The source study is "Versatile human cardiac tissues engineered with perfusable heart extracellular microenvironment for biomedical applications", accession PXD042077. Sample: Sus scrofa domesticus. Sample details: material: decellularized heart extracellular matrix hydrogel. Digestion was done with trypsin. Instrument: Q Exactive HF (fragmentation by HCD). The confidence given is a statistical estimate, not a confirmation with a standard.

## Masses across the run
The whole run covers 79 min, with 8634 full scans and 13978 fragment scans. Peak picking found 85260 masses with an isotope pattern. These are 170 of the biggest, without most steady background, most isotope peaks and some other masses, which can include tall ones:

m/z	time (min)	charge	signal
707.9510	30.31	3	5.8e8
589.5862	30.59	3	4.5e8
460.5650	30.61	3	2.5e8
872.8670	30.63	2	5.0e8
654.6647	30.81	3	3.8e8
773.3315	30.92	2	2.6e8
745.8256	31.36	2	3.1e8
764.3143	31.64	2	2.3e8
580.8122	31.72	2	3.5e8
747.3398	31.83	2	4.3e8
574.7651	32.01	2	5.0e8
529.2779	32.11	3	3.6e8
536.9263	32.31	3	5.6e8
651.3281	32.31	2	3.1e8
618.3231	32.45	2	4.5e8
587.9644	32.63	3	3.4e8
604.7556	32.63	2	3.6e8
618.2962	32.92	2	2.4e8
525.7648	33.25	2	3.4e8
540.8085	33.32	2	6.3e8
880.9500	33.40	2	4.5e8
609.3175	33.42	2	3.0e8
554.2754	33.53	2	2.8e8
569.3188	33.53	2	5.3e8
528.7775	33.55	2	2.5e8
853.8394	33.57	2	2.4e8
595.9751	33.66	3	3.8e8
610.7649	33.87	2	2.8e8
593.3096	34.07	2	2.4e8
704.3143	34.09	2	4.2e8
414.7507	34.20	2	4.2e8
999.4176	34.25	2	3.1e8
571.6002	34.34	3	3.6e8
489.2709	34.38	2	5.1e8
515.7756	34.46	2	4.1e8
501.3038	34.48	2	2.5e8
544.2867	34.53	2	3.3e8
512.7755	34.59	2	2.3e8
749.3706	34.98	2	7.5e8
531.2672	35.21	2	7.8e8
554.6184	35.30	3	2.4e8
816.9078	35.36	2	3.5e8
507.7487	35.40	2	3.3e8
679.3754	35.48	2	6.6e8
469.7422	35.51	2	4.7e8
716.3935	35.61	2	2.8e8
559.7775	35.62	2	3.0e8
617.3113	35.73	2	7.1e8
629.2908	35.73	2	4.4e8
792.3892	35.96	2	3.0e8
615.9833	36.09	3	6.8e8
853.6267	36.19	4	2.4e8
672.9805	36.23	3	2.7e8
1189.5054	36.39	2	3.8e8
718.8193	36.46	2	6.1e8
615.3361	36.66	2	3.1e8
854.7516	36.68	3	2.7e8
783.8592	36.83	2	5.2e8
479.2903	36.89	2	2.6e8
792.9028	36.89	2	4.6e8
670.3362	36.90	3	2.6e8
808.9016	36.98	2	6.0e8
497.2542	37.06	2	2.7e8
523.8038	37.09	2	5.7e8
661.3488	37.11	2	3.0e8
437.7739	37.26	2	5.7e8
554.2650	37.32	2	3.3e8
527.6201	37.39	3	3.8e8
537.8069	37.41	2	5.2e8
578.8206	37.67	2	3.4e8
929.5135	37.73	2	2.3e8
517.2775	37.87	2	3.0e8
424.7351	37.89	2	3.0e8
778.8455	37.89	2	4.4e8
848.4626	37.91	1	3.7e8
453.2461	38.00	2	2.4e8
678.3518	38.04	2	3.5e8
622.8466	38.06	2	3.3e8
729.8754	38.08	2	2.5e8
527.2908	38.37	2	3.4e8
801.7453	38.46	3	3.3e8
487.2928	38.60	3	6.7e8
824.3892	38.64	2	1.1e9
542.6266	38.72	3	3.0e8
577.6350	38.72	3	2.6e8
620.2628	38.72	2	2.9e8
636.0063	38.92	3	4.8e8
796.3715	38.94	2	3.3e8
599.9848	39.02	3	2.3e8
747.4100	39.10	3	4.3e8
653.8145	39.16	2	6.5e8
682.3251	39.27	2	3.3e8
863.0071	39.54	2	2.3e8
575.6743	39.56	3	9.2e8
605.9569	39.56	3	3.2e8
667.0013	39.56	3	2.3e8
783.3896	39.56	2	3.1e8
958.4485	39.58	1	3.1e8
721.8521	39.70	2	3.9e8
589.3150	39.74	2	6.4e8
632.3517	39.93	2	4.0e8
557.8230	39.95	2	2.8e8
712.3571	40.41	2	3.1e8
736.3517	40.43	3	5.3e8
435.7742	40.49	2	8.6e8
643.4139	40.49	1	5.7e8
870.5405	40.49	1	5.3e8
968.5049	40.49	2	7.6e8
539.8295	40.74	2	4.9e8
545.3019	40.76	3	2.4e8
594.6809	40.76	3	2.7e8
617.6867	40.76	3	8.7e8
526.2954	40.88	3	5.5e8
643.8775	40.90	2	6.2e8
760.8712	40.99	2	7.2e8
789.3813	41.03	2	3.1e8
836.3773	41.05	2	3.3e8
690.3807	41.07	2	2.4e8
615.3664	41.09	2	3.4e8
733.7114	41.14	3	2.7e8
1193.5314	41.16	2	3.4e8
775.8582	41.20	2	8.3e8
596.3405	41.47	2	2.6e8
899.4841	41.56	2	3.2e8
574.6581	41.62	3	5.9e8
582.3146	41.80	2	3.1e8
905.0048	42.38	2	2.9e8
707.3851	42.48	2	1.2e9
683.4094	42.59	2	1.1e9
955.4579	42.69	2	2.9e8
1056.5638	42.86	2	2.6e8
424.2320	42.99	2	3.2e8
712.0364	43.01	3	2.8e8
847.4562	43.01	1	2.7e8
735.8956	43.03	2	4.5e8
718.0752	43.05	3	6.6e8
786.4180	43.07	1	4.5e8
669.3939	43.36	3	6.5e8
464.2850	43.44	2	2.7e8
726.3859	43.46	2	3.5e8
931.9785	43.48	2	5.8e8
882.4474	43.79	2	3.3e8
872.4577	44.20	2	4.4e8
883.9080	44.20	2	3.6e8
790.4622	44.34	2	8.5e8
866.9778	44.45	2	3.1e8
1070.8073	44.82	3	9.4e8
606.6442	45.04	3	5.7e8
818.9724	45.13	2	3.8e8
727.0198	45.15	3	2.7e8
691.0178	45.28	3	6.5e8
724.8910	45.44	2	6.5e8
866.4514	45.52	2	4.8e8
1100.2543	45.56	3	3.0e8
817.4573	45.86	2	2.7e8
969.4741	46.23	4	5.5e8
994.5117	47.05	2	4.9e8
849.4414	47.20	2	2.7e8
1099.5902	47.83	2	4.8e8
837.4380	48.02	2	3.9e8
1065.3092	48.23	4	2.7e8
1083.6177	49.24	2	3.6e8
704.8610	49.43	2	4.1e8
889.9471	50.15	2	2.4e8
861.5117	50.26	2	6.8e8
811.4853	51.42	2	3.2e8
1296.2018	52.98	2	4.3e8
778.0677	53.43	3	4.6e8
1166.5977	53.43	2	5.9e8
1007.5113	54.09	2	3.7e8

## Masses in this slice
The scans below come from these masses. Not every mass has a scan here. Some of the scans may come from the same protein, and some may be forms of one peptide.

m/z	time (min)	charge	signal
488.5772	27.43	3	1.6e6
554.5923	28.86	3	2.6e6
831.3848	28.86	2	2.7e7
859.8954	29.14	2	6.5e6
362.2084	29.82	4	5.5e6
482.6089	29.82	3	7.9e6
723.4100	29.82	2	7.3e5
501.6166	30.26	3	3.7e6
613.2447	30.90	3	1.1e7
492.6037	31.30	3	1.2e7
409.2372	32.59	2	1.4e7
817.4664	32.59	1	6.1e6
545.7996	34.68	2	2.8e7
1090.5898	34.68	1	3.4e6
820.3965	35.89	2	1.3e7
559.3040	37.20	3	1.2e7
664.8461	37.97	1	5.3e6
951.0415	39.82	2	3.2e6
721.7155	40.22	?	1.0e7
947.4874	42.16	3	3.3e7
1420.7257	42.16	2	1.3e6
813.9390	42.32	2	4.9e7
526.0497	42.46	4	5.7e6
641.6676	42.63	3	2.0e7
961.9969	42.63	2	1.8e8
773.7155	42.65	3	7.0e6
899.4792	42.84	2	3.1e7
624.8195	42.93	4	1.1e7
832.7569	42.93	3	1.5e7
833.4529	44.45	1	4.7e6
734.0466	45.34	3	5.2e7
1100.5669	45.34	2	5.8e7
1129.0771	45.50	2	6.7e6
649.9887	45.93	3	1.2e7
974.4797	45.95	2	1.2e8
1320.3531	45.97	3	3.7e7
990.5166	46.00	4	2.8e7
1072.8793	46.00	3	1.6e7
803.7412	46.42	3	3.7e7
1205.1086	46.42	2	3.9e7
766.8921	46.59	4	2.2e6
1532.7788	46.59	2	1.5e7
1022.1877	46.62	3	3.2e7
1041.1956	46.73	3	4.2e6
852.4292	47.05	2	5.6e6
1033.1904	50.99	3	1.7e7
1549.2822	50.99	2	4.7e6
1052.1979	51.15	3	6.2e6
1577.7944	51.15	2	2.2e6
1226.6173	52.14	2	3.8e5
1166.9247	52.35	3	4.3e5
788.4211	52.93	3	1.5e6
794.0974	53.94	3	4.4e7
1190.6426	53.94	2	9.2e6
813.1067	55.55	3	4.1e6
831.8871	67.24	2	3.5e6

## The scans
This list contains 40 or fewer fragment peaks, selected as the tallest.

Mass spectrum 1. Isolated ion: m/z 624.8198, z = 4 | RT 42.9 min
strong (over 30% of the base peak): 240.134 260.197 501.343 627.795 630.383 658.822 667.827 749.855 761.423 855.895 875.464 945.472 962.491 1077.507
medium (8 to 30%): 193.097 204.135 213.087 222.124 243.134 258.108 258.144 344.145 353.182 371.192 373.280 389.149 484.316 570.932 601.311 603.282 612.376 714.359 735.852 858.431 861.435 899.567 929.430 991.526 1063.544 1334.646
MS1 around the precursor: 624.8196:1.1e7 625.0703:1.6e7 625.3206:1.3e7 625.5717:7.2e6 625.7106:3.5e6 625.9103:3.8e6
Peptide call: EKSEFKLELDDVTSNMEQIIK - very strong
Peak identities: b2-H2O (240.13); int. LE (243.13); int. EQ (258.11); b2 (258.14); y2 (260.20); int. LDD (344.15); int. EQI-H2O (353.18); int. EQI (371.19); y3 (373.28); int. MEQ (389.15); y4-NH3 (484.32); y4 (501.34); b10-H2O^2 (601.31); b5-H2O (603.28); y5-H2O (612.38); y5 (630.38); b11-H2O^2 (658.82); b11^2 (667.83); y6 (761.42); y7-NH3 (858.43); y7 (875.46); y8-NH3 (945.47); y8 (962.49); y9 (1063.54); b11 (1334.65)

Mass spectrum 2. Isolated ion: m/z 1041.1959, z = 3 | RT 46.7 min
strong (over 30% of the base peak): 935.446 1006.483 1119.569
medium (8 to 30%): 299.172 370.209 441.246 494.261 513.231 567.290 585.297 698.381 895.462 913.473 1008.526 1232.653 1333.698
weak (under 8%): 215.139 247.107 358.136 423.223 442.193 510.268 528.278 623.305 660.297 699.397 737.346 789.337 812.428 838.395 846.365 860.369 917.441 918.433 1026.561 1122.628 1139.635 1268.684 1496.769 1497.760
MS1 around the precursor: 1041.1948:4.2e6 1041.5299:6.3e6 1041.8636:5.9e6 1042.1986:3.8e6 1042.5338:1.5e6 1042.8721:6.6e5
Peptide call: (+57.02)-AAVAASGLNTLLEGDGQYTLLAPTNEAFEK - moderate
Peak identities: int. TL (215.14); b3 (299.17); int. GDGQ (358.14); b4 (370.21); y3 (423.22); b5 (441.25); int. PTNE (442.19); y4 (494.26); b6-H2O (510.27); int. PTNEA (513.23); b6 (528.28); b7-H2O (567.29); b7 (585.30); y5 (623.31); int. PTNEAF (660.30); b8 (698.38); y6 (737.35); b9 (812.43); y7 (838.40); b10-H2O (895.46); b10 (913.47); y8-H2O (917.44); y8 (935.45); y9 (1006.48); b11 (1026.56); y10 (1119.57); b12 (1139.64); y11 (1232.65); b13 (1268.68); y12 (1333.70); y13 (1496.77); b16 (1497.76)

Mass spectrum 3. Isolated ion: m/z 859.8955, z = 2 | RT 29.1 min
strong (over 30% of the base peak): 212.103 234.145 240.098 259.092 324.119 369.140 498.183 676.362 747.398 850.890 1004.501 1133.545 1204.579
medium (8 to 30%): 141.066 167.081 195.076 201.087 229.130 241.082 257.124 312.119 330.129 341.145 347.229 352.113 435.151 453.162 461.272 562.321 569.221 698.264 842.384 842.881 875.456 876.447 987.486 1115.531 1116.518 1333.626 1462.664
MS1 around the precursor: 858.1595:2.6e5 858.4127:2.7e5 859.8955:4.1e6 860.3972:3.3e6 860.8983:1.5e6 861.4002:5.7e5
Peptide call: unknown

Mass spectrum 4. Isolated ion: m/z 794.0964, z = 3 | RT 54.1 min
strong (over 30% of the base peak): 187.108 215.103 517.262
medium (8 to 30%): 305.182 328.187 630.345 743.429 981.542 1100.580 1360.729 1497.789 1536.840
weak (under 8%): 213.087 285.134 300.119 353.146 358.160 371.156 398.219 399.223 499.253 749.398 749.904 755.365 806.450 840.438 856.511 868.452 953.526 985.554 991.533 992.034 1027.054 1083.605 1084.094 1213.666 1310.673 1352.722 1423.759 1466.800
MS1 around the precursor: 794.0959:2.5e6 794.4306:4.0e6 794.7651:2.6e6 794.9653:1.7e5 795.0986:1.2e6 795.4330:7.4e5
Peptide call: DVLATNGVIHFIDELLIPDSAK - very strong
Peak identities: a2 (187.11); int. PD (213.09); b2 (215.10); int. HF (285.13); int. PDS (300.12); y3 (305.18); b3 (328.19); int. IDE (358.16); int. PDSA (371.16); int. IHF (398.22); b4 (399.22); y5-H2O (499.25); y5 (517.26); y6 (630.35); y7 (743.43); y13^2 (749.40); y13^2 isotope (749.90); y8 (856.51); y9 (985.55); y18^2 (991.53); y18^2 isotope (992.03); y19^2 (1027.05); y20^2 (1083.61); y10 (1100.58); y11 (1213.67); y12 (1360.73); y13 (1497.79)

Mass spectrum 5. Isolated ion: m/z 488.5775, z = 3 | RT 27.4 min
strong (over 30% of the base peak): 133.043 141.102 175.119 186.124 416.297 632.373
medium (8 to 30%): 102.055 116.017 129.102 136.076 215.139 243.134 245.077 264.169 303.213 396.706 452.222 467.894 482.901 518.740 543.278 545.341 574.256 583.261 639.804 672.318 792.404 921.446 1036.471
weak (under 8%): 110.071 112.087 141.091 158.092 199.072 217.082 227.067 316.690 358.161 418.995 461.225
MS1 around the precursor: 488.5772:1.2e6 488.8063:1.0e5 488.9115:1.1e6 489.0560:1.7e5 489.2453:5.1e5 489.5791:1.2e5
Peptide call: (+57.02)-KLEDEC(+57.02)SELKR - strong
Peak identities: Imm-E (102.06); Imm-R-NH3 (112.09); Imm-C(cam) (133.04); b2-H2O^2 (141.10); y1-NH3 (158.09); y1 (175.12); b1 (186.12); int. SE-H2O (199.07); int. LE-CO (215.14); int. SE (217.08); int. ED-H2O (227.07); int. LE (243.13); int. ED (245.08); y4-H2O^2 (264.17); y2 (303.21); y5^2 (316.69); int. LED (358.16); y6^2 (396.71); y3 (416.30); y7-H2O^2 (452.22); y7^2 (461.23); parent-NH3^3 (482.90); y8^2 (518.74); b4 (543.28); y4 (545.34); y9-H2O^2 (574.26); y9^2 (583.26); y5 (632.37); y10^2 (639.80); b5 (672.32); y6 (792.40); y7 (921.45); y8 (1036.47)

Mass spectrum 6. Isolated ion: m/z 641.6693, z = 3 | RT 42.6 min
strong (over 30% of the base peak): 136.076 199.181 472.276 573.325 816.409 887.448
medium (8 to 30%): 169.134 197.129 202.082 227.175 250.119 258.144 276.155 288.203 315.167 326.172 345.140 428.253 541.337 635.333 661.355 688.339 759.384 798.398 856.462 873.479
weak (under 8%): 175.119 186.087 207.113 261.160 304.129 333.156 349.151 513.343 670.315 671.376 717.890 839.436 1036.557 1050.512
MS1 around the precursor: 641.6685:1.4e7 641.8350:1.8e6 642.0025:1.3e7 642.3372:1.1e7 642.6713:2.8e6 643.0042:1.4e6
Peptide call: LLSNLFANYAGADTPVEK - very strong
Peak identities: Imm-Y (136.08); int. PV-CO (169.13); int. AN (186.09); int. PV (197.13); a2 (199.18); int. SN (202.08); b2 (227.18); y2-H2O (258.14); int. LF (261.16); y2 (276.16); int. LSN (315.17); int. PVE (326.17); int. FAN (333.16); int. GADT (345.14); int. ANY (349.15); b4 (428.25); y4 (472.28); a5 (513.34); b5 (541.34); y5 (573.33); b6-NH3 (671.38); y7 (759.38); y8-H2O (798.40); y8 (816.41); b8-NH3 (856.46); b8 (873.48); y9 (887.45); y10 (1050.51)

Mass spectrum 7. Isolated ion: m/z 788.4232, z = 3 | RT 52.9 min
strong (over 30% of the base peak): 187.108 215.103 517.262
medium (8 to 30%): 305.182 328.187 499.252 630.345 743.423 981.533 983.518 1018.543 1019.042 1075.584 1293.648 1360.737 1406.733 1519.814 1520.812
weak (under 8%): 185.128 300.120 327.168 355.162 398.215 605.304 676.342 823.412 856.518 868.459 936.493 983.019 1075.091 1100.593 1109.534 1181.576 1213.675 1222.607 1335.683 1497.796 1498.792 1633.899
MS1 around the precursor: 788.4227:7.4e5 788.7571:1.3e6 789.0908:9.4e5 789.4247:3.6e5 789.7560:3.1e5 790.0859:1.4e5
Relative to scan 4, the neutral mass is about 17.02 Da lighter. Shared peaks include that scan's y5, y6, y7, y8, y10, y11, y12 and y13. Shifted by that mass, divided by the ion's charge: that scan's y18^2 to 983.02, y19^2 to 1018.54, y20^2 to 1075.09.
Peptide call: DVLATN(-17.03)GVIHFIDELLIPDSAK - moderate
Peak identities: int. LA (185.13); a2 (187.11); b2 (215.10); int. PDS (300.12); y3 (305.18); b3 (328.19); int. TN(-17.03)GV (355.16); y5-H2O (499.25); y5 (517.26); y6 (630.35); y7 (743.42); y8 (856.52); y18^2 (983.02); y18^2 isotope (983.52); y19^2 (1018.54); y19^2 isotope (1019.04); y20^2 (1075.09); y20^2 isotope (1075.58); y10 (1100.59); y11 (1213.68); y12 (1360.74); y13 (1497.80); y13 isotope (1498.79)

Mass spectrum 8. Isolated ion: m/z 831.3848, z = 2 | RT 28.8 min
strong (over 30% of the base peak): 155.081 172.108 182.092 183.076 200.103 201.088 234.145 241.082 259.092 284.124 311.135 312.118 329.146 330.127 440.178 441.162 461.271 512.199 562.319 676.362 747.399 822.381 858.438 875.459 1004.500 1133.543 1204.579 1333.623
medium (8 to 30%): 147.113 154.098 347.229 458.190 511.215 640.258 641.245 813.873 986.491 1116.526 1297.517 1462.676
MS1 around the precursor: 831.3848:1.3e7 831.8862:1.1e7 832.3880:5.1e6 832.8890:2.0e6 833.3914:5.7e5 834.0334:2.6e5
Peptide call: QAEEAEEQANTNLSK - very strong
Peak identities: y1 (147.11); a2 (172.11); b2-H2O (182.09); b2-NH3 (183.08); b2 (200.10); int. AE (201.09); y2 (234.15); int. EE-H2O (241.08); int. EE (259.09); b3-H2O (311.14); b3-NH3 (312.12); b3 (329.15); int. AEE (330.13); y3 (347.23); b4-H2O (440.18); b4-NH3 (441.16); b4 (458.19); y4 (461.27); b5-H2O (511.22); b5-NH3 (512.20); y5 (562.32); b6-H2O (640.26); b6-NH3 (641.25); y6 (676.36); y7 (747.40); parent-H2O^2 (822.38); y8-NH3 (858.44); y8 (875.46); y9-H2O (986.49); y9 (1004.50); y10-NH3 (1116.53); y10 (1133.54); y11 (1204.58); y12 (1333.62); y13 (1462.68)

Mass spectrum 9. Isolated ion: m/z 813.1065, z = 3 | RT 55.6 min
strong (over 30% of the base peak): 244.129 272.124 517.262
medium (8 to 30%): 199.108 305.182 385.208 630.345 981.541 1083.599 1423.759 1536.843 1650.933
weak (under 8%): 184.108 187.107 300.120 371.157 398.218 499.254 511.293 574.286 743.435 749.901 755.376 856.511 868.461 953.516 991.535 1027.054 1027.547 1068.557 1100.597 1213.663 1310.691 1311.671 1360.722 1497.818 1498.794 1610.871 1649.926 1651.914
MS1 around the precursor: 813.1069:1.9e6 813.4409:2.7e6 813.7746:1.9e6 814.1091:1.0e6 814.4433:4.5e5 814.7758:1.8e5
Against scan 4, the neutral mass is about 57.03 Da heavier. The peaks in common include that scan's y8, y10, y11, y12, y13, y18^2, y19^2 and y20^2. Shifted by that mass: scan 4's b3 to 385.21.
Peptide call: (+57.02)-DVLATNGVIHFIDELLIPDSAK - moderate
Peak identities: a2 (244.13); b2 (272.12); int. PDS (300.12); y3 (305.18); int. PDSA (371.16); b3 (385.21); int. IHF (398.22); y5-H2O (499.25); y5 (517.26); y6 (630.35); y7 (743.44); y8 (856.51); y18^2 (991.54); y19^2 (1027.05); y19^2 isotope (1027.55); y20^2 (1083.60); y10 (1100.60); y11 (1213.66); y12 (1360.72); y13 (1497.82); y14 (1610.87)

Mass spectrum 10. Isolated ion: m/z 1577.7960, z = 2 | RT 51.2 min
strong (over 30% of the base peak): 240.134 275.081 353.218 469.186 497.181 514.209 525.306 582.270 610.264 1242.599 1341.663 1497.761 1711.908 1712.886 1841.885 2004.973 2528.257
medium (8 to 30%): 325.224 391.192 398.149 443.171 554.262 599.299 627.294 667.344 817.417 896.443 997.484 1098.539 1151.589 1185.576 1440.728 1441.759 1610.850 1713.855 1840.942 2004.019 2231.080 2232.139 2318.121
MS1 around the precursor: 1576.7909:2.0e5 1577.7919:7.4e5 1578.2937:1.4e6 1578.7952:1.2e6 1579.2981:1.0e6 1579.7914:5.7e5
Peptide call: (+57.02)-GC(+57.02)PAALPLSNLYETLGVVGSTTTQLYTDR - strong
Peak identities: int. PAA (240.13); b2 (275.08); int. PAAL (353.22); y3 (391.19); b4 (443.17); b5 (514.21); int. PLSNL (525.31); y4 (554.26); a6 (599.30); b6 (627.29); y5 (667.34); y7 (896.44); y8 (997.48); y9 (1098.54); b11 (1151.59); y10 (1185.58); y11 (1242.60); y12 (1341.66); y13 (1440.73); y14 (1497.76); y15 (1610.85); y16 (1711.91); y17 (1840.94); y18 (2004.02); y20 (2231.08); y21 (2318.12); y23 (2528.26)

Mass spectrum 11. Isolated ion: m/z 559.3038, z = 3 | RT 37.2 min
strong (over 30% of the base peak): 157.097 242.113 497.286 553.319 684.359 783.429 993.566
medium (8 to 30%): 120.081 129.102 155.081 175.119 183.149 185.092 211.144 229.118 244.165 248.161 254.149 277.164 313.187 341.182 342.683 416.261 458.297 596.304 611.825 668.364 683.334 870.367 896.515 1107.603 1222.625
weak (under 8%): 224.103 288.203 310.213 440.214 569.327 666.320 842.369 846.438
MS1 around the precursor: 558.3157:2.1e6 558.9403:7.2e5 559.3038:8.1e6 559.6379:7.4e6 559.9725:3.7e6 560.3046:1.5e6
Peptide call: SPGVIDNPLVMHQLR - very strong
Peak identities: int. PG (155.08); a2 (157.10); y1 (175.12); int. PL-CO (183.15); b2 (185.09); int. PL (211.14); b3-H2O (224.10); int. ID (229.12); b3 (242.11); int. PGV (254.15); y4^2 (277.16); y2 (288.20); int. PLV (310.21); a4 (313.19); b4 (341.18); y5^2 (342.68); y3 (416.26); int. IDNP (440.21); y8^2 (497.29); y4 (553.32); int. PGVIDN (596.30); y10^2 (611.83); y11^2 (668.36); b7 (683.33); y5 (684.36); y6 (783.43); y7 (896.52); y8 (993.57); y9 (1107.60); y10 (1222.63)

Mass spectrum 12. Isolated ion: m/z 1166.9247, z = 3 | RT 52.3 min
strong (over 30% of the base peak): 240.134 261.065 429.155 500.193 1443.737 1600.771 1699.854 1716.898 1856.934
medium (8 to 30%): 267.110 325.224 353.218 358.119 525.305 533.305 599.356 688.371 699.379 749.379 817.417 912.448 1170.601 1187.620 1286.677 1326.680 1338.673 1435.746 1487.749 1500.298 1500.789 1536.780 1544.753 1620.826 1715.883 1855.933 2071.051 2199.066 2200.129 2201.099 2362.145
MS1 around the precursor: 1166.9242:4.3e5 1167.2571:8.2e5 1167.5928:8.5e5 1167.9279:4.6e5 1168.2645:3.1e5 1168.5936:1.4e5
Peptide call: (+43.01)-GC(+57.02)PAALPLSNLYETLGVVGSTTTQLYTDRTEK - weak
Peak identities: int. PAA (240.13); b2 (261.07); int. PAAL (353.22); b3 (358.12); b4 (429.16); b5 (500.19); int. PLSNL (525.31); y4 (533.31); int. PLSNLY (688.37); y6 (749.38); y7 (912.45); y24^2 (1338.67); y26^2 (1443.74); y27^2 (1500.30); y27^2 isotope (1500.79); y14 (1600.77); y15 (1699.85); y17 (1855.93); y17 isotope (1856.93)

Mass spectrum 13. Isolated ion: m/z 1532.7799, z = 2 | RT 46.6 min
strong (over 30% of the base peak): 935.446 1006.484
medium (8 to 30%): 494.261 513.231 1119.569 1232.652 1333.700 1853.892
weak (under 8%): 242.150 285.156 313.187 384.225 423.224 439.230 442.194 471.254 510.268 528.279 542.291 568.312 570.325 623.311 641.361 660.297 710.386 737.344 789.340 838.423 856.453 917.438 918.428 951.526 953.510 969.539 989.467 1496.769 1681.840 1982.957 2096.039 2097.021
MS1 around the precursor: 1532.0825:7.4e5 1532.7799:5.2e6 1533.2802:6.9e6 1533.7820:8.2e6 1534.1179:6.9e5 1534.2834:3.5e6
Peptide call: AAVAASGLNTLLEGDGQYTLLAPTNEAFEK - very strong
Peak identities: b3 (242.15); int. GLN (285.16); b4 (313.19); b5 (384.23); y3 (423.22); int. PTNE (442.19); b6 (471.25); y4 (494.26); b7-H2O (510.27); int. PTNEA (513.23); b7 (528.28); b8 (641.36); int. PTNEAF (660.30); y6 (737.34); b10 (856.45); y8-H2O (917.44); y8-NH3 (918.43); y8 (935.45); b11-H2O (951.53); b11 (969.54); y9-NH3 (989.47); y9 (1006.48); y10 (1119.57); y11 (1232.65); y12 (1333.70); y13 (1496.77); y15 (1681.84); y17 (1853.89)

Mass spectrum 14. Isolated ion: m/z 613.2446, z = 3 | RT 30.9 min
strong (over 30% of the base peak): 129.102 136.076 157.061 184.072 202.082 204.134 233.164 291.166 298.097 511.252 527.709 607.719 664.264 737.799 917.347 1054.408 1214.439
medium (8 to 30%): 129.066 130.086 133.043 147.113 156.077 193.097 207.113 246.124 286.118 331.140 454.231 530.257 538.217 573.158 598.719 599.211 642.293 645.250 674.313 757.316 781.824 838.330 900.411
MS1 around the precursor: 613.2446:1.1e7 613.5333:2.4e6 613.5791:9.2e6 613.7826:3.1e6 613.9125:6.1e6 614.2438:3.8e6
Peptide call: unassigned

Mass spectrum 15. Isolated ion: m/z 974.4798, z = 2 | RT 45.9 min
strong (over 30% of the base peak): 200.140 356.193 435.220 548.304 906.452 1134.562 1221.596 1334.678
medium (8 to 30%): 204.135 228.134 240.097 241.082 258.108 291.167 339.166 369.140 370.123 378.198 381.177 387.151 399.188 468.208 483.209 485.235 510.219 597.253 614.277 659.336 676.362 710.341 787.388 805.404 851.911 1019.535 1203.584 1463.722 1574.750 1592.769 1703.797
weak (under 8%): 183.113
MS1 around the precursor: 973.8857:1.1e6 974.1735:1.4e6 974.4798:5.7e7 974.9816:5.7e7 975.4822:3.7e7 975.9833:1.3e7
Peptide call: NLQEEISDLTEQLGSSGK - very strong
Peak identities: a2 (200.14); y2 (204.14); b2 (228.13); int. QE-H2O (240.10); int. QE (258.11); y3 (291.17); b3-NH3 (339.17); b3 (356.19); int. QEE-H2O (369.14); y4 (378.20); int. QEE (387.15); y5 (435.22); b4-NH3 (468.21); b4 (485.24); y6 (548.30); b5-NH3 (597.25); b5 (614.28); y7-NH3 (659.34); y7 (676.36); b6-NH3 (710.34); y8-H2O (787.39); y8 (805.40); y16-H2O^2 (851.91); y9 (906.45); y10 (1019.54); y11 (1134.56); y12-H2O (1203.58); y12 (1221.60); y13 (1334.68); y14 (1463.72); y15-H2O (1574.75); y15 (1592.77); y16-NH3 (1703.80)

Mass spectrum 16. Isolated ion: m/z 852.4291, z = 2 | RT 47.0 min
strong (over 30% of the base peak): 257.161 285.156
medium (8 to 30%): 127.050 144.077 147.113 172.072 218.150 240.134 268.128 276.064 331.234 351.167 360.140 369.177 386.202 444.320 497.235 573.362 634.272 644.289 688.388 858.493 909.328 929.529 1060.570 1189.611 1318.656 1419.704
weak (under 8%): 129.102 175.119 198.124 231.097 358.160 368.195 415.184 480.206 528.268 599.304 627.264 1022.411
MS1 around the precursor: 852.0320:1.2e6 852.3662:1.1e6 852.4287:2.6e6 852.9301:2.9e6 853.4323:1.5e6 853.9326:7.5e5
Peptide call: (+57.02)-NLTEEMAGLDEIIAK - moderate
Peak identities: y1-H2O (129.10); a1 (144.08); y1 (147.11); b1 (172.07); y2 (218.15); int. TE (231.10); a2 (257.16); b2-NH3 (268.13); b2 (285.16); y3 (331.23); int. LDE (358.16); int. TEE (360.14); b3-H2O (368.20); b3-NH3 (369.18); b3 (386.20); int. GLDE (415.18); y4 (444.32); b4-H2O (497.24); y5 (573.36); b5-NH3 (627.26); b5 (644.29); y6 (688.39); y8 (858.49); y9 (929.53); y10 (1060.57); y11 (1189.61); y12 (1318.66); y13 (1419.70)

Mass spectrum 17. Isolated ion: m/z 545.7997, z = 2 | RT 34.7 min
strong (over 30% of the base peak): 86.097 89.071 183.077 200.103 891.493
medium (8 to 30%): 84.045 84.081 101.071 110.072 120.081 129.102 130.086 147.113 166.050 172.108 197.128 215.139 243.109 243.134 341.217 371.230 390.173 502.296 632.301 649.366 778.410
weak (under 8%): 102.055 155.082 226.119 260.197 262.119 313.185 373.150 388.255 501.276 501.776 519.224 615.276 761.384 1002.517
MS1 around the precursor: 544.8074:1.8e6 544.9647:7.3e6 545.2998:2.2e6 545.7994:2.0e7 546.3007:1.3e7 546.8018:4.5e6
Peptide call: AQLEFNQIK - very strong
Peak identities: Imm-E-H2O (84.05); Imm-K-NH3 (84.08); Imm-L/I (86.10); Imm-Q (101.07); Imm-E (102.06); Imm-F (120.08); y1-H2O (129.10); y1-NH3 (130.09); y1 (147.11); a2 (172.11); b2-NH3 (183.08); b2 (200.10); int. LE-CO (215.14); int. NQ (243.11); int. LE (243.13); y2 (260.20); int. FN (262.12); b3 (313.19); y3-NH3 (371.23); y3 (388.26); y8-H2O^2 (501.28); y8-H2O^2 isotope (501.78); y4 (502.30); y5 (649.37); y6-NH3 (761.38); y6 (778.41); y7 (891.49); y8-NH3 (1002.52)

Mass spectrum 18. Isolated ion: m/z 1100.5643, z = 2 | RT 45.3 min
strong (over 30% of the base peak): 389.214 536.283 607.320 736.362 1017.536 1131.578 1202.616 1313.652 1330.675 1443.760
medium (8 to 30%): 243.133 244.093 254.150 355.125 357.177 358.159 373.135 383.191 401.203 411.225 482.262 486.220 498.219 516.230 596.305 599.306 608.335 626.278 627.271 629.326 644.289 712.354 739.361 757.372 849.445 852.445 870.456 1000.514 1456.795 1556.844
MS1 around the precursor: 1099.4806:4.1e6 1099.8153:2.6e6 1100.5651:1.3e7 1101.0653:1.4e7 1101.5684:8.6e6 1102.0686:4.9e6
Peptide call: GTLEDQIIQANPALEAFGNAK - very strong
Peak identities: int. LE (243.13); int. DQ (244.09); b3-H2O (254.15); int. EDQ-H2O (355.13); int. DQI (357.18); int. LED (358.16); int. EDQ (373.14); b4-H2O (383.19); y4 (389.21); b4 (401.20); int. PALE (411.23); int. PALEA (482.26); int. LEDQ (486.22); b5-H2O (498.22); b5 (516.23); y5 (536.28); y6 (607.32); b6-H2O (626.28); int. PALEAF (629.33); b6 (644.29); y7 (736.36); b7-H2O (739.36); b7 (757.37); y8 (849.45); b8-H2O (852.45); b8 (870.46); y10-NH3 (1000.51); y10 (1017.54); y11 (1131.58); y12 (1202.62); y13-NH3 (1313.65); y13 (1330.68); y14 (1443.76); y15 (1556.84)

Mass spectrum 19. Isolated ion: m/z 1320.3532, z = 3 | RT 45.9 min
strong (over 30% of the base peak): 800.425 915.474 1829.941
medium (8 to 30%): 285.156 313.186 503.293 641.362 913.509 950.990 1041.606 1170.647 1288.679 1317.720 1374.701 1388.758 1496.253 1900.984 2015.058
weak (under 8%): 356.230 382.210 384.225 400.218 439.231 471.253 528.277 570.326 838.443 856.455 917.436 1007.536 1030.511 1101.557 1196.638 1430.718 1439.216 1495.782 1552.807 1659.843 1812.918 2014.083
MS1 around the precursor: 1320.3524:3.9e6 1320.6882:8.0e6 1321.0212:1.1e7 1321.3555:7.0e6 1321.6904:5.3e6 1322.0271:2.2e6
Relative to scan 13, the neutral mass is about 894.49 Da heavier. Shared peaks include that scan's b4, b5, b6, b7, b8 and b10. Shifted by that mass: scan 13's y3 to 1317.72 (y11 here), y4 to 1388.76 (y12 here), y8 to 1829.94 (y16 here), y9 to 1900.98 (y17 here), y10 to 2014.08 (y18 here).
Peptide call: AAVAASGLNTLLEGDGQYTLLAPTNEAFEKIPAETLNR - very strong
Peak identities: int. GLN (285.16); b4 (313.19); a5 (356.23); b5 (384.23); b6 (471.25); y4 (503.29); b7 (528.28); b8 (641.36); y7 (800.43); b10-H2O (838.44); b10 (856.46); y8 (913.51); y16^2 (915.47); y17^2 (950.99); y18^2 (1007.54); y9 (1041.61); y10 (1170.65); y23^2 (1288.68); y11 (1317.72); y25^2 (1374.70); y12 (1388.76); y26-NH3^2 (1430.72); y26^2 (1439.22); y30^2 (1659.84); y16-NH3 (1812.92); y16 (1829.94); y17 (1900.98); y18 (2014.08)

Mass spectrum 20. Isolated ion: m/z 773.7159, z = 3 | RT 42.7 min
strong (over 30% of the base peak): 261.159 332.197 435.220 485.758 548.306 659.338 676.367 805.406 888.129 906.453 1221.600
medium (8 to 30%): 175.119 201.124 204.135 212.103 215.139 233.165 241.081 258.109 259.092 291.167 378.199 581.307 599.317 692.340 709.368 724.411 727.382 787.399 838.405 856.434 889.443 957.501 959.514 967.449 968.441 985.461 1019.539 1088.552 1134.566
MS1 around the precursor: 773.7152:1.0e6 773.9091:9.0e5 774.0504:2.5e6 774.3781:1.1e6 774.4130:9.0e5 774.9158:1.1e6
Relative to scan 15, this peptide measures about 371.18 Da heavier. The peaks in common include that scan's y5, y6, y7, y8, y9, y10, y11 and y12. Shifted by that mass: that scan's b2 to 599.32 (b5 here), b3 to 727.38 (b6 here), b5 to 985.46 (b8 here).
Peptide call: ENKNLQEEISDLTEQLGSSGK - very strong
Peak identities: int. IS (201.12); y2 (204.14); int. LT (215.14); int. EE-H2O (241.08); int. QE (258.11); int. EE (259.09); y3 (291.17); y4 (378.20); y5 (435.22); y6 (548.31); b5-H2O (581.31); b5 (599.32); y7-NH3 (659.34); y7 (676.37); b6-H2O (709.37); b6 (727.38); y8-H2O (787.40); y8 (805.41); b7-H2O (838.41); y9 (906.45); b8-H2O (967.45); b8-NH3 (968.44); b8 (985.46); y10 (1019.54); y11 (1134.57); y12 (1221.60)

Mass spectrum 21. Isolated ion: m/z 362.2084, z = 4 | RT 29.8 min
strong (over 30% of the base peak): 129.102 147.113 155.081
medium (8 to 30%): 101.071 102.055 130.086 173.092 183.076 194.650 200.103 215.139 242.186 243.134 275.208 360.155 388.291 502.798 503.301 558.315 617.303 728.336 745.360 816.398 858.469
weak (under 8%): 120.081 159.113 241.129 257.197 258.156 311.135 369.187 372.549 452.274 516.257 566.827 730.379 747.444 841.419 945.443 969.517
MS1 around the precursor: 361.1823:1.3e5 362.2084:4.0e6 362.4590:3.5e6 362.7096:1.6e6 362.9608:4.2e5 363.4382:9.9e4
Peptide call: LEAQTRPFDLKK - very strong
Peak identities: Imm-Q (101.07); Imm-E (102.06); Imm-F (120.08); y1-H2O (129.10); y1-NH3 (130.09); y1 (147.11); y3^2 (194.65); a2 (215.14); b2 (243.13); y2-H2O (257.20); y2 (275.21); int. PFD (360.16); y3 (388.29); y7^2 (452.27); y8^2 (502.80); y8^2 isotope (503.30); int. RPFD (516.26); y9-NH3^2 (558.32); y9^2 (566.83); y6 (747.44)

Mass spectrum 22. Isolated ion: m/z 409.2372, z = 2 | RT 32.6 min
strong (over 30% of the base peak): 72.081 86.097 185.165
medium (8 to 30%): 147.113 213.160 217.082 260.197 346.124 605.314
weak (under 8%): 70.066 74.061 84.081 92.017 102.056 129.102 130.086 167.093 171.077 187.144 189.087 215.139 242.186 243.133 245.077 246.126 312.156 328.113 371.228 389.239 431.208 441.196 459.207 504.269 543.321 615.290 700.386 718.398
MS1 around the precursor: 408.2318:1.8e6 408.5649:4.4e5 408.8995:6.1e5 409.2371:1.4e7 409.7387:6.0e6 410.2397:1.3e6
Peptide call: VLTDELK - very strong
Peak identities: Imm-V (72.08); Imm-T (74.06); Imm-K-NH3 (84.08); Imm-L/I (86.10); Imm-E (102.06); y1-H2O (129.10); y1-NH3 (130.09); y1 (147.11); a2 (185.17); int. LT-CO (187.14); int. TD-CO (189.09); b2 (213.16); int. LT (215.14); int. TD (217.08); y2-H2O (242.19); int. EL (243.13); int. DE (245.08); y2 (260.20); int. TDE-H2O (328.11); int. TDE (346.12); y3-H2O (371.23); y3 (389.24); int. LTDE (459.21); y4 (504.27); y5 (605.31); y6-H2O (700.39); y6 (718.40)

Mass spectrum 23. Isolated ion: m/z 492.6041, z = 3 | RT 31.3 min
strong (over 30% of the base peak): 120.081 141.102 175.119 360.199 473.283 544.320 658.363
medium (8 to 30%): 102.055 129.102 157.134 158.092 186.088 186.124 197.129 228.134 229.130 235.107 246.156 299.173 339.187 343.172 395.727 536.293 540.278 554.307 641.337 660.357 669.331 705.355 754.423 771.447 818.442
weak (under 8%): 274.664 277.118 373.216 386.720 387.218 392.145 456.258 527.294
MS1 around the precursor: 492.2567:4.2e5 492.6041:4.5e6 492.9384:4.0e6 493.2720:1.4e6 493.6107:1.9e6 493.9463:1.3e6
Peptide call: (+57.02)-KKDFELNALNAR - moderate
Peak identities: Imm-E (102.06); Imm-F (120.08); y1-NH3 (158.09); y1 (175.12); int. NA (186.09); b1 (186.12); int. LN (228.13); y2-NH3 (229.13); y2 (246.16); int. FE (277.12); int. LNA (299.17); y3-NH3 (343.17); y3 (360.20); int. DFE (392.15); y4-NH3 (456.26); y4 (473.28); y5-NH3 (527.29); y5 (544.32); y6-NH3 (641.34); y6 (658.36); b5 (705.36); y7-NH3 (754.42); y7 (771.45); b6 (818.44)

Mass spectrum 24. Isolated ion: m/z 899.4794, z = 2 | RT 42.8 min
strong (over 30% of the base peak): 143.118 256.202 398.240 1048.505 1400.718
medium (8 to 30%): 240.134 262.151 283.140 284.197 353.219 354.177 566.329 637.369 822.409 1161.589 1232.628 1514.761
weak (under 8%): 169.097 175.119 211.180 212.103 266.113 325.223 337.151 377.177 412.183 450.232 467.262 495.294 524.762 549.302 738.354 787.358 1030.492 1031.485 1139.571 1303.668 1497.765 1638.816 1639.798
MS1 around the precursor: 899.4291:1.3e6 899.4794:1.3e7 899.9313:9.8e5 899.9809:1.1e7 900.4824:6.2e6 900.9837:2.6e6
Peptide call: (+57.02)-ILNPAAIPEGQFIDSR - moderate
Peak identities: a1 (143.12); int. PA (169.10); y1 (175.12); int. NP (212.10); int. PAA (240.13); a2 (256.20); y2 (262.15); int. NPA (283.14); b2 (284.20); int. PAAI (353.22); int. NPAA (354.18); y3 (377.18); b3 (398.24); int. PEGQ (412.18); b4 (495.29); y9^2 (524.76); b5-NH3 (549.30); b5 (566.33); b6 (637.37); y7 (822.41); y9-H2O (1030.49); y9-NH3 (1031.49); y9 (1048.51); y10 (1161.59); y11 (1232.63); y12 (1303.67); y13 (1400.72); y14 (1514.76)

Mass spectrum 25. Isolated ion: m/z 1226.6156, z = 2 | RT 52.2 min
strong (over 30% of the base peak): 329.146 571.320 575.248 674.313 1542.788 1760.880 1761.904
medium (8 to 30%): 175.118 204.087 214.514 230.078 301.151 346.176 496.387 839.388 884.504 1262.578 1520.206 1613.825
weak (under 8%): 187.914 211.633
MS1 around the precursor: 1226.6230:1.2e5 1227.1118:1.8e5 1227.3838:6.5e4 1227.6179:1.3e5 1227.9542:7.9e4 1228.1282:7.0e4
Peptide call: (+43.01)-EGVYTVFAPTNEAFQALPLGER - weak
Peak identities: y1 (175.12); b2 (230.08); a3 (301.15); b3 (329.15); y5 (571.32); b5-H2O (575.25); b6-H2O (674.31); b7 (839.39); y14 (1542.79); y15 (1613.83); y16 (1760.88)

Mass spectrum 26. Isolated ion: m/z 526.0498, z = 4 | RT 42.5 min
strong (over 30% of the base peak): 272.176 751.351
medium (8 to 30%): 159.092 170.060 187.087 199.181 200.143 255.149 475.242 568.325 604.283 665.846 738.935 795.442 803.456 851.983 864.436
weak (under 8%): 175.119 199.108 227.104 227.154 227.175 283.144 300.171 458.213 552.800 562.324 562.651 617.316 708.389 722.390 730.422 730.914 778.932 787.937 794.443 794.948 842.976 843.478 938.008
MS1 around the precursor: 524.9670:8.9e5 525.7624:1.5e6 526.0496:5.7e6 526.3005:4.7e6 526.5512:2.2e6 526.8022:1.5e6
Peptide call: ILGDPEALRDLLNNH(+57.02)ILK - very weak
Peak identities: a2 (199.18); b2 (227.18); y14^3 (568.33); y12-NH3^2 (730.42); y12^2 (738.94); y13-NH3^2 (794.95); y6 (795.44); y13^2 (803.46); y14-H2O^2 (842.98); y14-H2O^2 isotope (843.48); y14^2 (851.98); y16^2 (938.01)

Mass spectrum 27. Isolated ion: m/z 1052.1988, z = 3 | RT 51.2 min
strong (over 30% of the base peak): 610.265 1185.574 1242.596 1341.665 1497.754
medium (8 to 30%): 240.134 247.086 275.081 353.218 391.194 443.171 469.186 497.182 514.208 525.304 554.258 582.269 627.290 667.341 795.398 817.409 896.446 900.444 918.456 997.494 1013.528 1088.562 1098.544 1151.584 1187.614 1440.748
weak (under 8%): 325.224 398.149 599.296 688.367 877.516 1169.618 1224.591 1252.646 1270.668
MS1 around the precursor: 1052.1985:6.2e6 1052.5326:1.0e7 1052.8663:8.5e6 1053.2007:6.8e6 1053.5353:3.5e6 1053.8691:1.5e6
The same neutral mass as scan 10, at another charge and at about the same time. Recurring here: that scan's y5, y7, y8, y9, y10, y11, y12 and y14.
Peptide call: (+57.02)-GC(+57.02)PAALPLSNLYETLGVVGSTTTQLYTDR - moderate
Peak identities: int. PAA (240.13); a2 (247.09); b2 (275.08); int. PAAL (353.22); y3 (391.19); b4 (443.17); b5 (514.21); int. PLSNL (525.30); y4 (554.26); a6 (599.30); b6 (627.29); y5 (667.34); int. PLSNLY (688.37); y6 (795.40); y7 (896.45); y8 (997.49); y9 (1098.54); b11 (1151.58); y10 (1185.57); y11-H2O (1224.59); y11 (1242.60); y12 (1341.67); y14 (1497.75)

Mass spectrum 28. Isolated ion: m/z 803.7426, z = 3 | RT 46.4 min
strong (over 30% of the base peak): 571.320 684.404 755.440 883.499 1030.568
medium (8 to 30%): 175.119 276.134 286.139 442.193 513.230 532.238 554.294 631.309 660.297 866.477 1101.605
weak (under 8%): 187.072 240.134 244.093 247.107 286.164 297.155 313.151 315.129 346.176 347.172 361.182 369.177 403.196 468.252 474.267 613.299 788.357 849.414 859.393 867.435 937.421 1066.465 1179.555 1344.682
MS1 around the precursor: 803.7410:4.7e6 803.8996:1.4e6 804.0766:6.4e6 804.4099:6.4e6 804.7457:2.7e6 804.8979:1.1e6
Peptide call: EGVYTVFAPTNEAFQALPLGER - very strong
Peak identities: y1 (175.12); b2 (187.07); int. NE (244.09); int. FQ (276.13); b3 (286.14); y5^2 (286.16); int. PTN (313.15); int. NEA (315.13); int. AFQ (347.17); y3 (361.18); int. PTNE (442.19); y4 (474.27); int. PTNEA (513.23); b5-H2O (532.24); y5-NH3 (554.29); y5 (571.32); b6-H2O (631.31); int. PTNEAF (660.30); y6 (684.40); y7 (755.44); b8-H2O (849.41); y8-NH3 (866.48); y8 (883.50); y9 (1030.57); y10 (1101.61); y12 (1344.68)

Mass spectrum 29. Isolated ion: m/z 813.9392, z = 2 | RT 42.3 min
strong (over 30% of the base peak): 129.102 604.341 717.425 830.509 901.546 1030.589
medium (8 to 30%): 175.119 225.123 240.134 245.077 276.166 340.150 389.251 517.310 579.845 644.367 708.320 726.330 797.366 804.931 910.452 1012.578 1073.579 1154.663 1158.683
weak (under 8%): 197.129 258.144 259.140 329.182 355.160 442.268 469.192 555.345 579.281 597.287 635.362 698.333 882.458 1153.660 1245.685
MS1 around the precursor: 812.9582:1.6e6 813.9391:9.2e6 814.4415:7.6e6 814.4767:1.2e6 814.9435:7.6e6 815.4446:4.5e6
Peptide call: (-17.03)-QLDEKEALISQLTR - very strong
Peak identities: y1 (175.12); a2 (197.13); b2 (225.12); int. EK-H2O (240.13); int. DE (245.08); int. EK (258.14); y2-NH3 (259.14); y2 (276.17); int. KEA (329.18); b3 (340.15); y3 (389.25); y8-H2O^2 (442.27); b4 (469.19); y4 (517.31); b5-H2O (579.28); y10^2 (579.85); b5 (597.29); y5 (604.34); y11-H2O^2 (635.36); y11^2 (644.37); a6 (698.33); b6-H2O (708.32); y6 (717.43); b6 (726.33); b7 (797.37); parent-H2O^2 (804.93); y7 (830.51); a8 (882.46); y8 (901.55); b8 (910.45); y9-H2O (1012.58); y9 (1030.59); y10 (1158.68)

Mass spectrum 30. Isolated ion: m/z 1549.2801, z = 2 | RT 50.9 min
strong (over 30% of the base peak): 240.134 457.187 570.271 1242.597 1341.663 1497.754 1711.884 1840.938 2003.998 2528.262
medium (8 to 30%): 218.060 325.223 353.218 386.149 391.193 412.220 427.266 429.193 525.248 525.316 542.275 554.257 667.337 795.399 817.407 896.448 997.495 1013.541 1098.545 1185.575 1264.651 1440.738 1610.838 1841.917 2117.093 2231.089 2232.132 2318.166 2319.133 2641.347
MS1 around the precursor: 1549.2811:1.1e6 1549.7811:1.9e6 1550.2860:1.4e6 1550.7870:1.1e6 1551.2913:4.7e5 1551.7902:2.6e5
Against scan 10, this peptide measures about 57.03 Da lighter. The peaks in common include that scan's y12, y13, y14, y15, y16, y17, y18 and y21. Shifted by that mass: scan 10's b4 to 386.15, b5 to 457.19, b6 to 570.27.
Peptide call: GC(+57.02)PAALPLSNLYETLGVVGSTTTQLYTDR - very strong
Peak identities: b2 (218.06); int. PAA (240.13); int. PAAL (353.22); b4 (386.15); y3 (391.19); int. PLSN (412.22); a5 (429.19); b5 (457.19); a6 (542.28); y4 (554.26); b6 (570.27); y5 (667.34); y6 (795.40); y7 (896.45); y8 (997.50); y9 (1098.55); y10 (1185.58); y11 (1242.60); y23^2 (1264.65); y12 (1341.66); y13 (1440.74); y14 (1497.75); y15 (1610.84); y16 (1711.88); y17 (1840.94); y18 (2004.00); y19 (2117.09); y21 (2318.17)

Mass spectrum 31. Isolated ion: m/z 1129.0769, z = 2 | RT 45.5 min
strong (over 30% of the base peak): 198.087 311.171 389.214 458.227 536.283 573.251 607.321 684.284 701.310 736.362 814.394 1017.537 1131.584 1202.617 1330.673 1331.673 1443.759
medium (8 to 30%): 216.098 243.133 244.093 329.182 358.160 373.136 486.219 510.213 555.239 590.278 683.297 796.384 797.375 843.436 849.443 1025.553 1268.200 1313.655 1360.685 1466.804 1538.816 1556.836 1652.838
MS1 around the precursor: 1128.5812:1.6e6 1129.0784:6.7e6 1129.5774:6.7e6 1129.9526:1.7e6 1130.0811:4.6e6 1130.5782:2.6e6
Peptide call: (+57.02)-GTLEDQIIQANPALEAFGNAK - weak
Peak identities: b2-H2O (198.09); b2 (216.10); int. LE (243.13); int. DQ (244.09); b3-H2O (311.17); b3 (329.18); int. LED (358.16); int. EDQ (373.14); y4 (389.21); b4 (458.23); int. LEDQ (486.22); y5 (536.28); b5-H2O (555.24); b5 (573.25); y6 (607.32); b6-H2O (683.30); b6-NH3 (684.28); b6 (701.31); y7 (736.36); b7-H2O (796.38); b7-NH3 (797.38); b7 (814.39); y8 (849.44); y10 (1017.54); y11 (1131.58); y12 (1202.62); y13-NH3 (1313.66); y13 (1330.67); y13 isotope (1331.67); y14 (1443.76); y15 (1556.84)

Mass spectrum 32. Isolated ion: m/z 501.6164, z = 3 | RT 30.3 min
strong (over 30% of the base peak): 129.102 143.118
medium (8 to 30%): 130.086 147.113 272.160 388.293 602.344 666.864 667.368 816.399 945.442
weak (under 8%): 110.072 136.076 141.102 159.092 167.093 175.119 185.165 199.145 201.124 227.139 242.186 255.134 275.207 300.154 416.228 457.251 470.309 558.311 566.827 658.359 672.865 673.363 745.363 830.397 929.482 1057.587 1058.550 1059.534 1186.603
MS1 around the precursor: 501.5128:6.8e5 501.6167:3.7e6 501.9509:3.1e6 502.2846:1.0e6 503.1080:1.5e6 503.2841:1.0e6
Against scan 21, the neutral mass is about 57.02 Da heavier. Recurring here: that scan's y1, y2, y3 and y9^2. Moved by the same mass: that scan's b2 to 300.15.
Peptide call: (+57.02)-LEAQTRPFDLKK - strong
Peak identities: y1-H2O (129.10); y1-NH3 (130.09); a1 (143.12); y1 (147.11); int. LK (242.19); a2 (272.16); y2 (275.21); b2 (300.15); y3 (388.29); int. AQTR (457.25); y9-NH3^2 (558.31); y9^2 (566.83); y10^2 (602.34); y11-NH3^2 (658.36); y11^2 (666.86); y11^2 isotope (667.37)

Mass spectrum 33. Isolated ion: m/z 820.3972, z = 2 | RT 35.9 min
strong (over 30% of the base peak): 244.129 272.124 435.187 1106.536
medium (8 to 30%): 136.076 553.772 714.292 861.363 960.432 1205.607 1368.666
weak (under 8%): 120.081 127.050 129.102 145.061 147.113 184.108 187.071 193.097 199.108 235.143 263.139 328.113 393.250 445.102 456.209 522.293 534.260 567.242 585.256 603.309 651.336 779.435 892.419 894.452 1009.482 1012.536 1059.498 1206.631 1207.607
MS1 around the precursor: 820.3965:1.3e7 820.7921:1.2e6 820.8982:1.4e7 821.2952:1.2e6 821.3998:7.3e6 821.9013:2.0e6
Peptide call: (+57.02)-DVYVPDDKEEFVK - moderate
Peak identities: Imm-F (120.08); y1-H2O (129.10); Imm-Y (136.08); a1 (145.06); y1 (147.11); int. VY-CO (235.14); a2 (244.13); int. VY (263.14); b2 (272.12); int. PDD (328.11); y3 (393.25); b3 (435.19); int. PDDK (456.21); y4 (522.29); b4 (534.26); y9^2 (553.77); int. PDDKE (585.26); y10^2 (603.31); y5 (651.34); int. PDDKEE (714.29); y6 (779.44); b7 (861.36); y7 (894.45); y8 (1009.48); y9 (1106.54); y10 (1205.61); y11 (1368.67)

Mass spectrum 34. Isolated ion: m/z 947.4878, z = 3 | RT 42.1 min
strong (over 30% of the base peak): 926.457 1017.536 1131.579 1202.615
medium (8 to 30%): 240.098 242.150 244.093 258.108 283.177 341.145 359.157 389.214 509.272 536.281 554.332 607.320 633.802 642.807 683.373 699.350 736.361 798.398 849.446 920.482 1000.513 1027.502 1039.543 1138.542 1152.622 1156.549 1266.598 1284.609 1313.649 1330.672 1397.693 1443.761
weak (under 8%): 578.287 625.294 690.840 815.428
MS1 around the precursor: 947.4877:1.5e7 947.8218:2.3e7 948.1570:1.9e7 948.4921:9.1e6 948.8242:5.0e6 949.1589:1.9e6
Compared with scan 18, the neutral mass is about 640.33 Da heavier. Recurring here: scan 18's y6, y7, y8, y10, y11, y12, y13 and y14. Shifted by that mass: that scan's b5 to 1156.55 (b11 here), b6 to 1284.61 (b12 here), b7 to 1397.69 (b13 here).
Peptide call: EQTPGKGTLEDQIIQANPALEAFGNAK - very strong
Peak identities: b2-H2O (240.10); int. QI (242.15); int. DQ (244.09); b2 (258.11); int. PGK (283.18); b3-H2O (341.15); b3 (359.16); y4 (389.21); y10^2 (509.27); y5 (536.28); int. PGKGTL (554.33); y6 (607.32); b12-H2O^2 (633.80); b12^2 (642.81); b13-NH3^2 (690.84); b13^2 (699.35); y7 (736.36); y8 (849.45); y9 (920.48); y10-NH3 (1000.51); y10 (1017.54); y11 (1131.58); b11-H2O (1138.54); b11 (1156.55); y12 (1202.62); b12-H2O (1266.60); b12 (1284.61); y13-NH3 (1313.65); y13 (1330.67); b13 (1397.69); y14 (1443.76)

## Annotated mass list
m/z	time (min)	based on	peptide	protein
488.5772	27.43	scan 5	(+57.02)-KLEDEC(+57.02)SELKR	MYH7
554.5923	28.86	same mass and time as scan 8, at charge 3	QAEEAEEQANTNLSK	MYH7
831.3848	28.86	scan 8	QAEEAEEQANTNLSK	MYH7
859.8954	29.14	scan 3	unknown	-
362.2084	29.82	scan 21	LEAQTRPFDLKK	MYH7
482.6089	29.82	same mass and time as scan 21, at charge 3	LEAQTRPFDLKK	MYH7
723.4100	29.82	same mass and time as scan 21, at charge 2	LEAQTRPFDLKK	MYH7
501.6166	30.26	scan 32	(+57.02)-LEAQTRPFDLKK	MYH7
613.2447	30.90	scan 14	unknown	-
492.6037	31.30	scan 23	(+57.02)-KKDFELNALNAR (uncertain)	MYH7, if the peptide is right
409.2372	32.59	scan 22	VLTDELK	TGFBI
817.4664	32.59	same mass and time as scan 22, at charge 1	VLTDELK	TGFBI
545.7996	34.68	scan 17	AQLEFNQIK	MYH7
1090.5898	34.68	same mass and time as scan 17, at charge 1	AQLEFNQIK	MYH7
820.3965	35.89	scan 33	(+57.02)-DVYVPDDKEEFVK (uncertain)	MYH7, if the peptide is right
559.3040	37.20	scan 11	SPGVIDNPLVMHQLR	MYH7
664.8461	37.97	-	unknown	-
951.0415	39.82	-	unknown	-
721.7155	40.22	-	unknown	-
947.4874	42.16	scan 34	EQTPGKGTLEDQIIQANPALEAFGNAK	MYH7
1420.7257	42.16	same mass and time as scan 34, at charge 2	EQTPGKGTLEDQIIQANPALEAFGNAK	MYH7
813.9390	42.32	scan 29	(-17.03)-QLDEKEALISQLTR	MYH7
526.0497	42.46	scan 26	ILGDPEALRDLLNNH(+57.02)ILK (only a guess)	TGFBI, if the peptide is right
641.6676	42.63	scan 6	LLSNLFANYAGADTPVEK	MYH7
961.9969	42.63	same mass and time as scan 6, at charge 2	LLSNLFANYAGADTPVEK	MYH7
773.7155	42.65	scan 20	ENKNLQEEISDLTEQLGSSGK	MYH7
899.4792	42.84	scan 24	(+57.02)-ILNPAAIPEGQFIDSR (uncertain)	MYH7, if the peptide is right
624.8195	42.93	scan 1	EKSEFKLELDDVTSNMEQIIK	MYH7
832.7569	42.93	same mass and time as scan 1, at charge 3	EKSEFKLELDDVTSNMEQIIK	MYH7
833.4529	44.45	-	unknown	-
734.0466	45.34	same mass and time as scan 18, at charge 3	GTLEDQIIQANPALEAFGNAK	MYH7
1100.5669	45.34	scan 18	GTLEDQIIQANPALEAFGNAK	MYH7
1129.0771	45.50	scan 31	(+57.02)-GTLEDQIIQANPALEAFGNAK (only a guess)	MYH7, if the peptide is right
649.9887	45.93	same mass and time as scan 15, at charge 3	NLQEEISDLTEQLGSSGK	MYH7
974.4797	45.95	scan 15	NLQEEISDLTEQLGSSGK	MYH7
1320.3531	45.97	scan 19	AAVAASGLNTLLEGDGQYTLLAPTNEAFEKIPAETLNR	a variant or close relative of TGFBI
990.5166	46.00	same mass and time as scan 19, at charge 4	AAVAASGLNTLLEGDGQYTLLAPTNEAFEKIPAETLNR	a variant or close relative of TGFBI
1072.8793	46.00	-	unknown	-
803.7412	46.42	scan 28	EGVYTVFAPTNEAFQALPLGER	TGFBI
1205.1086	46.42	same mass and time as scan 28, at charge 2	EGVYTVFAPTNEAFQALPLGER	TGFBI
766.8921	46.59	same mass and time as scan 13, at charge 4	AAVAASGLNTLLEGDGQYTLLAPTNEAFEK	a variant or close relative of TGFBI
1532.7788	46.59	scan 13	AAVAASGLNTLLEGDGQYTLLAPTNEAFEK	a variant or close relative of TGFBI
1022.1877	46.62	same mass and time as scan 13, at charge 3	AAVAASGLNTLLEGDGQYTLLAPTNEAFEK	a variant or close relative of TGFBI
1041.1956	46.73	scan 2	(+57.02)-AAVAASGLNTLLEGDGQYTLLAPTNEAFEK (uncertain)	a variant or close relative of TGFBI, if the peptide is right
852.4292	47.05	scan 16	(+57.02)-NLTEEMAGLDEIIAK (uncertain)	MYH7, if the peptide is right
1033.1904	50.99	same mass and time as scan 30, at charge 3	GC(+57.02)PAALPLSNLYETLGVVGSTTTQLYTDR	a variant or close relative of TGFBI
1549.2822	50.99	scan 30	GC(+57.02)PAALPLSNLYETLGVVGSTTTQLYTDR	a variant or close relative of TGFBI
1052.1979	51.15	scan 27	(+57.02)-GC(+57.02)PAALPLSNLYETLGVVGSTTTQLYTDR (uncertain)	a variant or close relative of TGFBI, if the peptide is right
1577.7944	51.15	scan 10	(+57.02)-GC(+57.02)PAALPLSNLYETLGVVGSTTTQLYTDR	a variant or close relative of TGFBI
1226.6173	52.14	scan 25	(+43.01)-EGVYTVFAPTNEAFQALPLGER (only a guess)	TGFBI, if the peptide is right
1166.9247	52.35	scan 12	(+43.01)-GC(+57.02)PAALPLSNLYETLGVVGSTTTQLYTDRTEK (only a guess)	a variant or close relative of TGFBI, if the peptide is right
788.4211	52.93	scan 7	DVLATN(-17.03)GVIHFIDELLIPDSAK (uncertain)	TGFBI, if the peptide is right
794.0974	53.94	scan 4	DVLATNGVIHFIDELLIPDSAK	TGFBI
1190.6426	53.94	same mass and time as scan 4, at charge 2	DVLATNGVIHFIDELLIPDSAK	TGFBI
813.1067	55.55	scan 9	(+57.02)-DVLATNGVIHFIDELLIPDSAK (uncertain)	TGFBI, if the peptide is right
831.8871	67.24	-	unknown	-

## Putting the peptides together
- Scans 1, 5, 6, 8, 11, 15, 17, 18, 20, 21, 29, 32 and 34: 12 peptides of Myosin-7 (MYH7, P79293). These scans cover residues 24-35, 208-234, 616-633, 680-694, 942-952, 1220-1240, 1290-1303, 1501-1521, 1561-1569 and 1881-1895 of its 1935 residues. Scans 16, 23, 24, 31 and 33 may belong here too.
- Scans 4, 10, 13, 19, 22, 28 and 30: 6 peptides of Transforming growth factor-beta-induced protein ig-h3 (TGFBI, O11780) or of its close relatives. Scans 2, 7, 9, 12, 25, 26 and 27 may belong here too.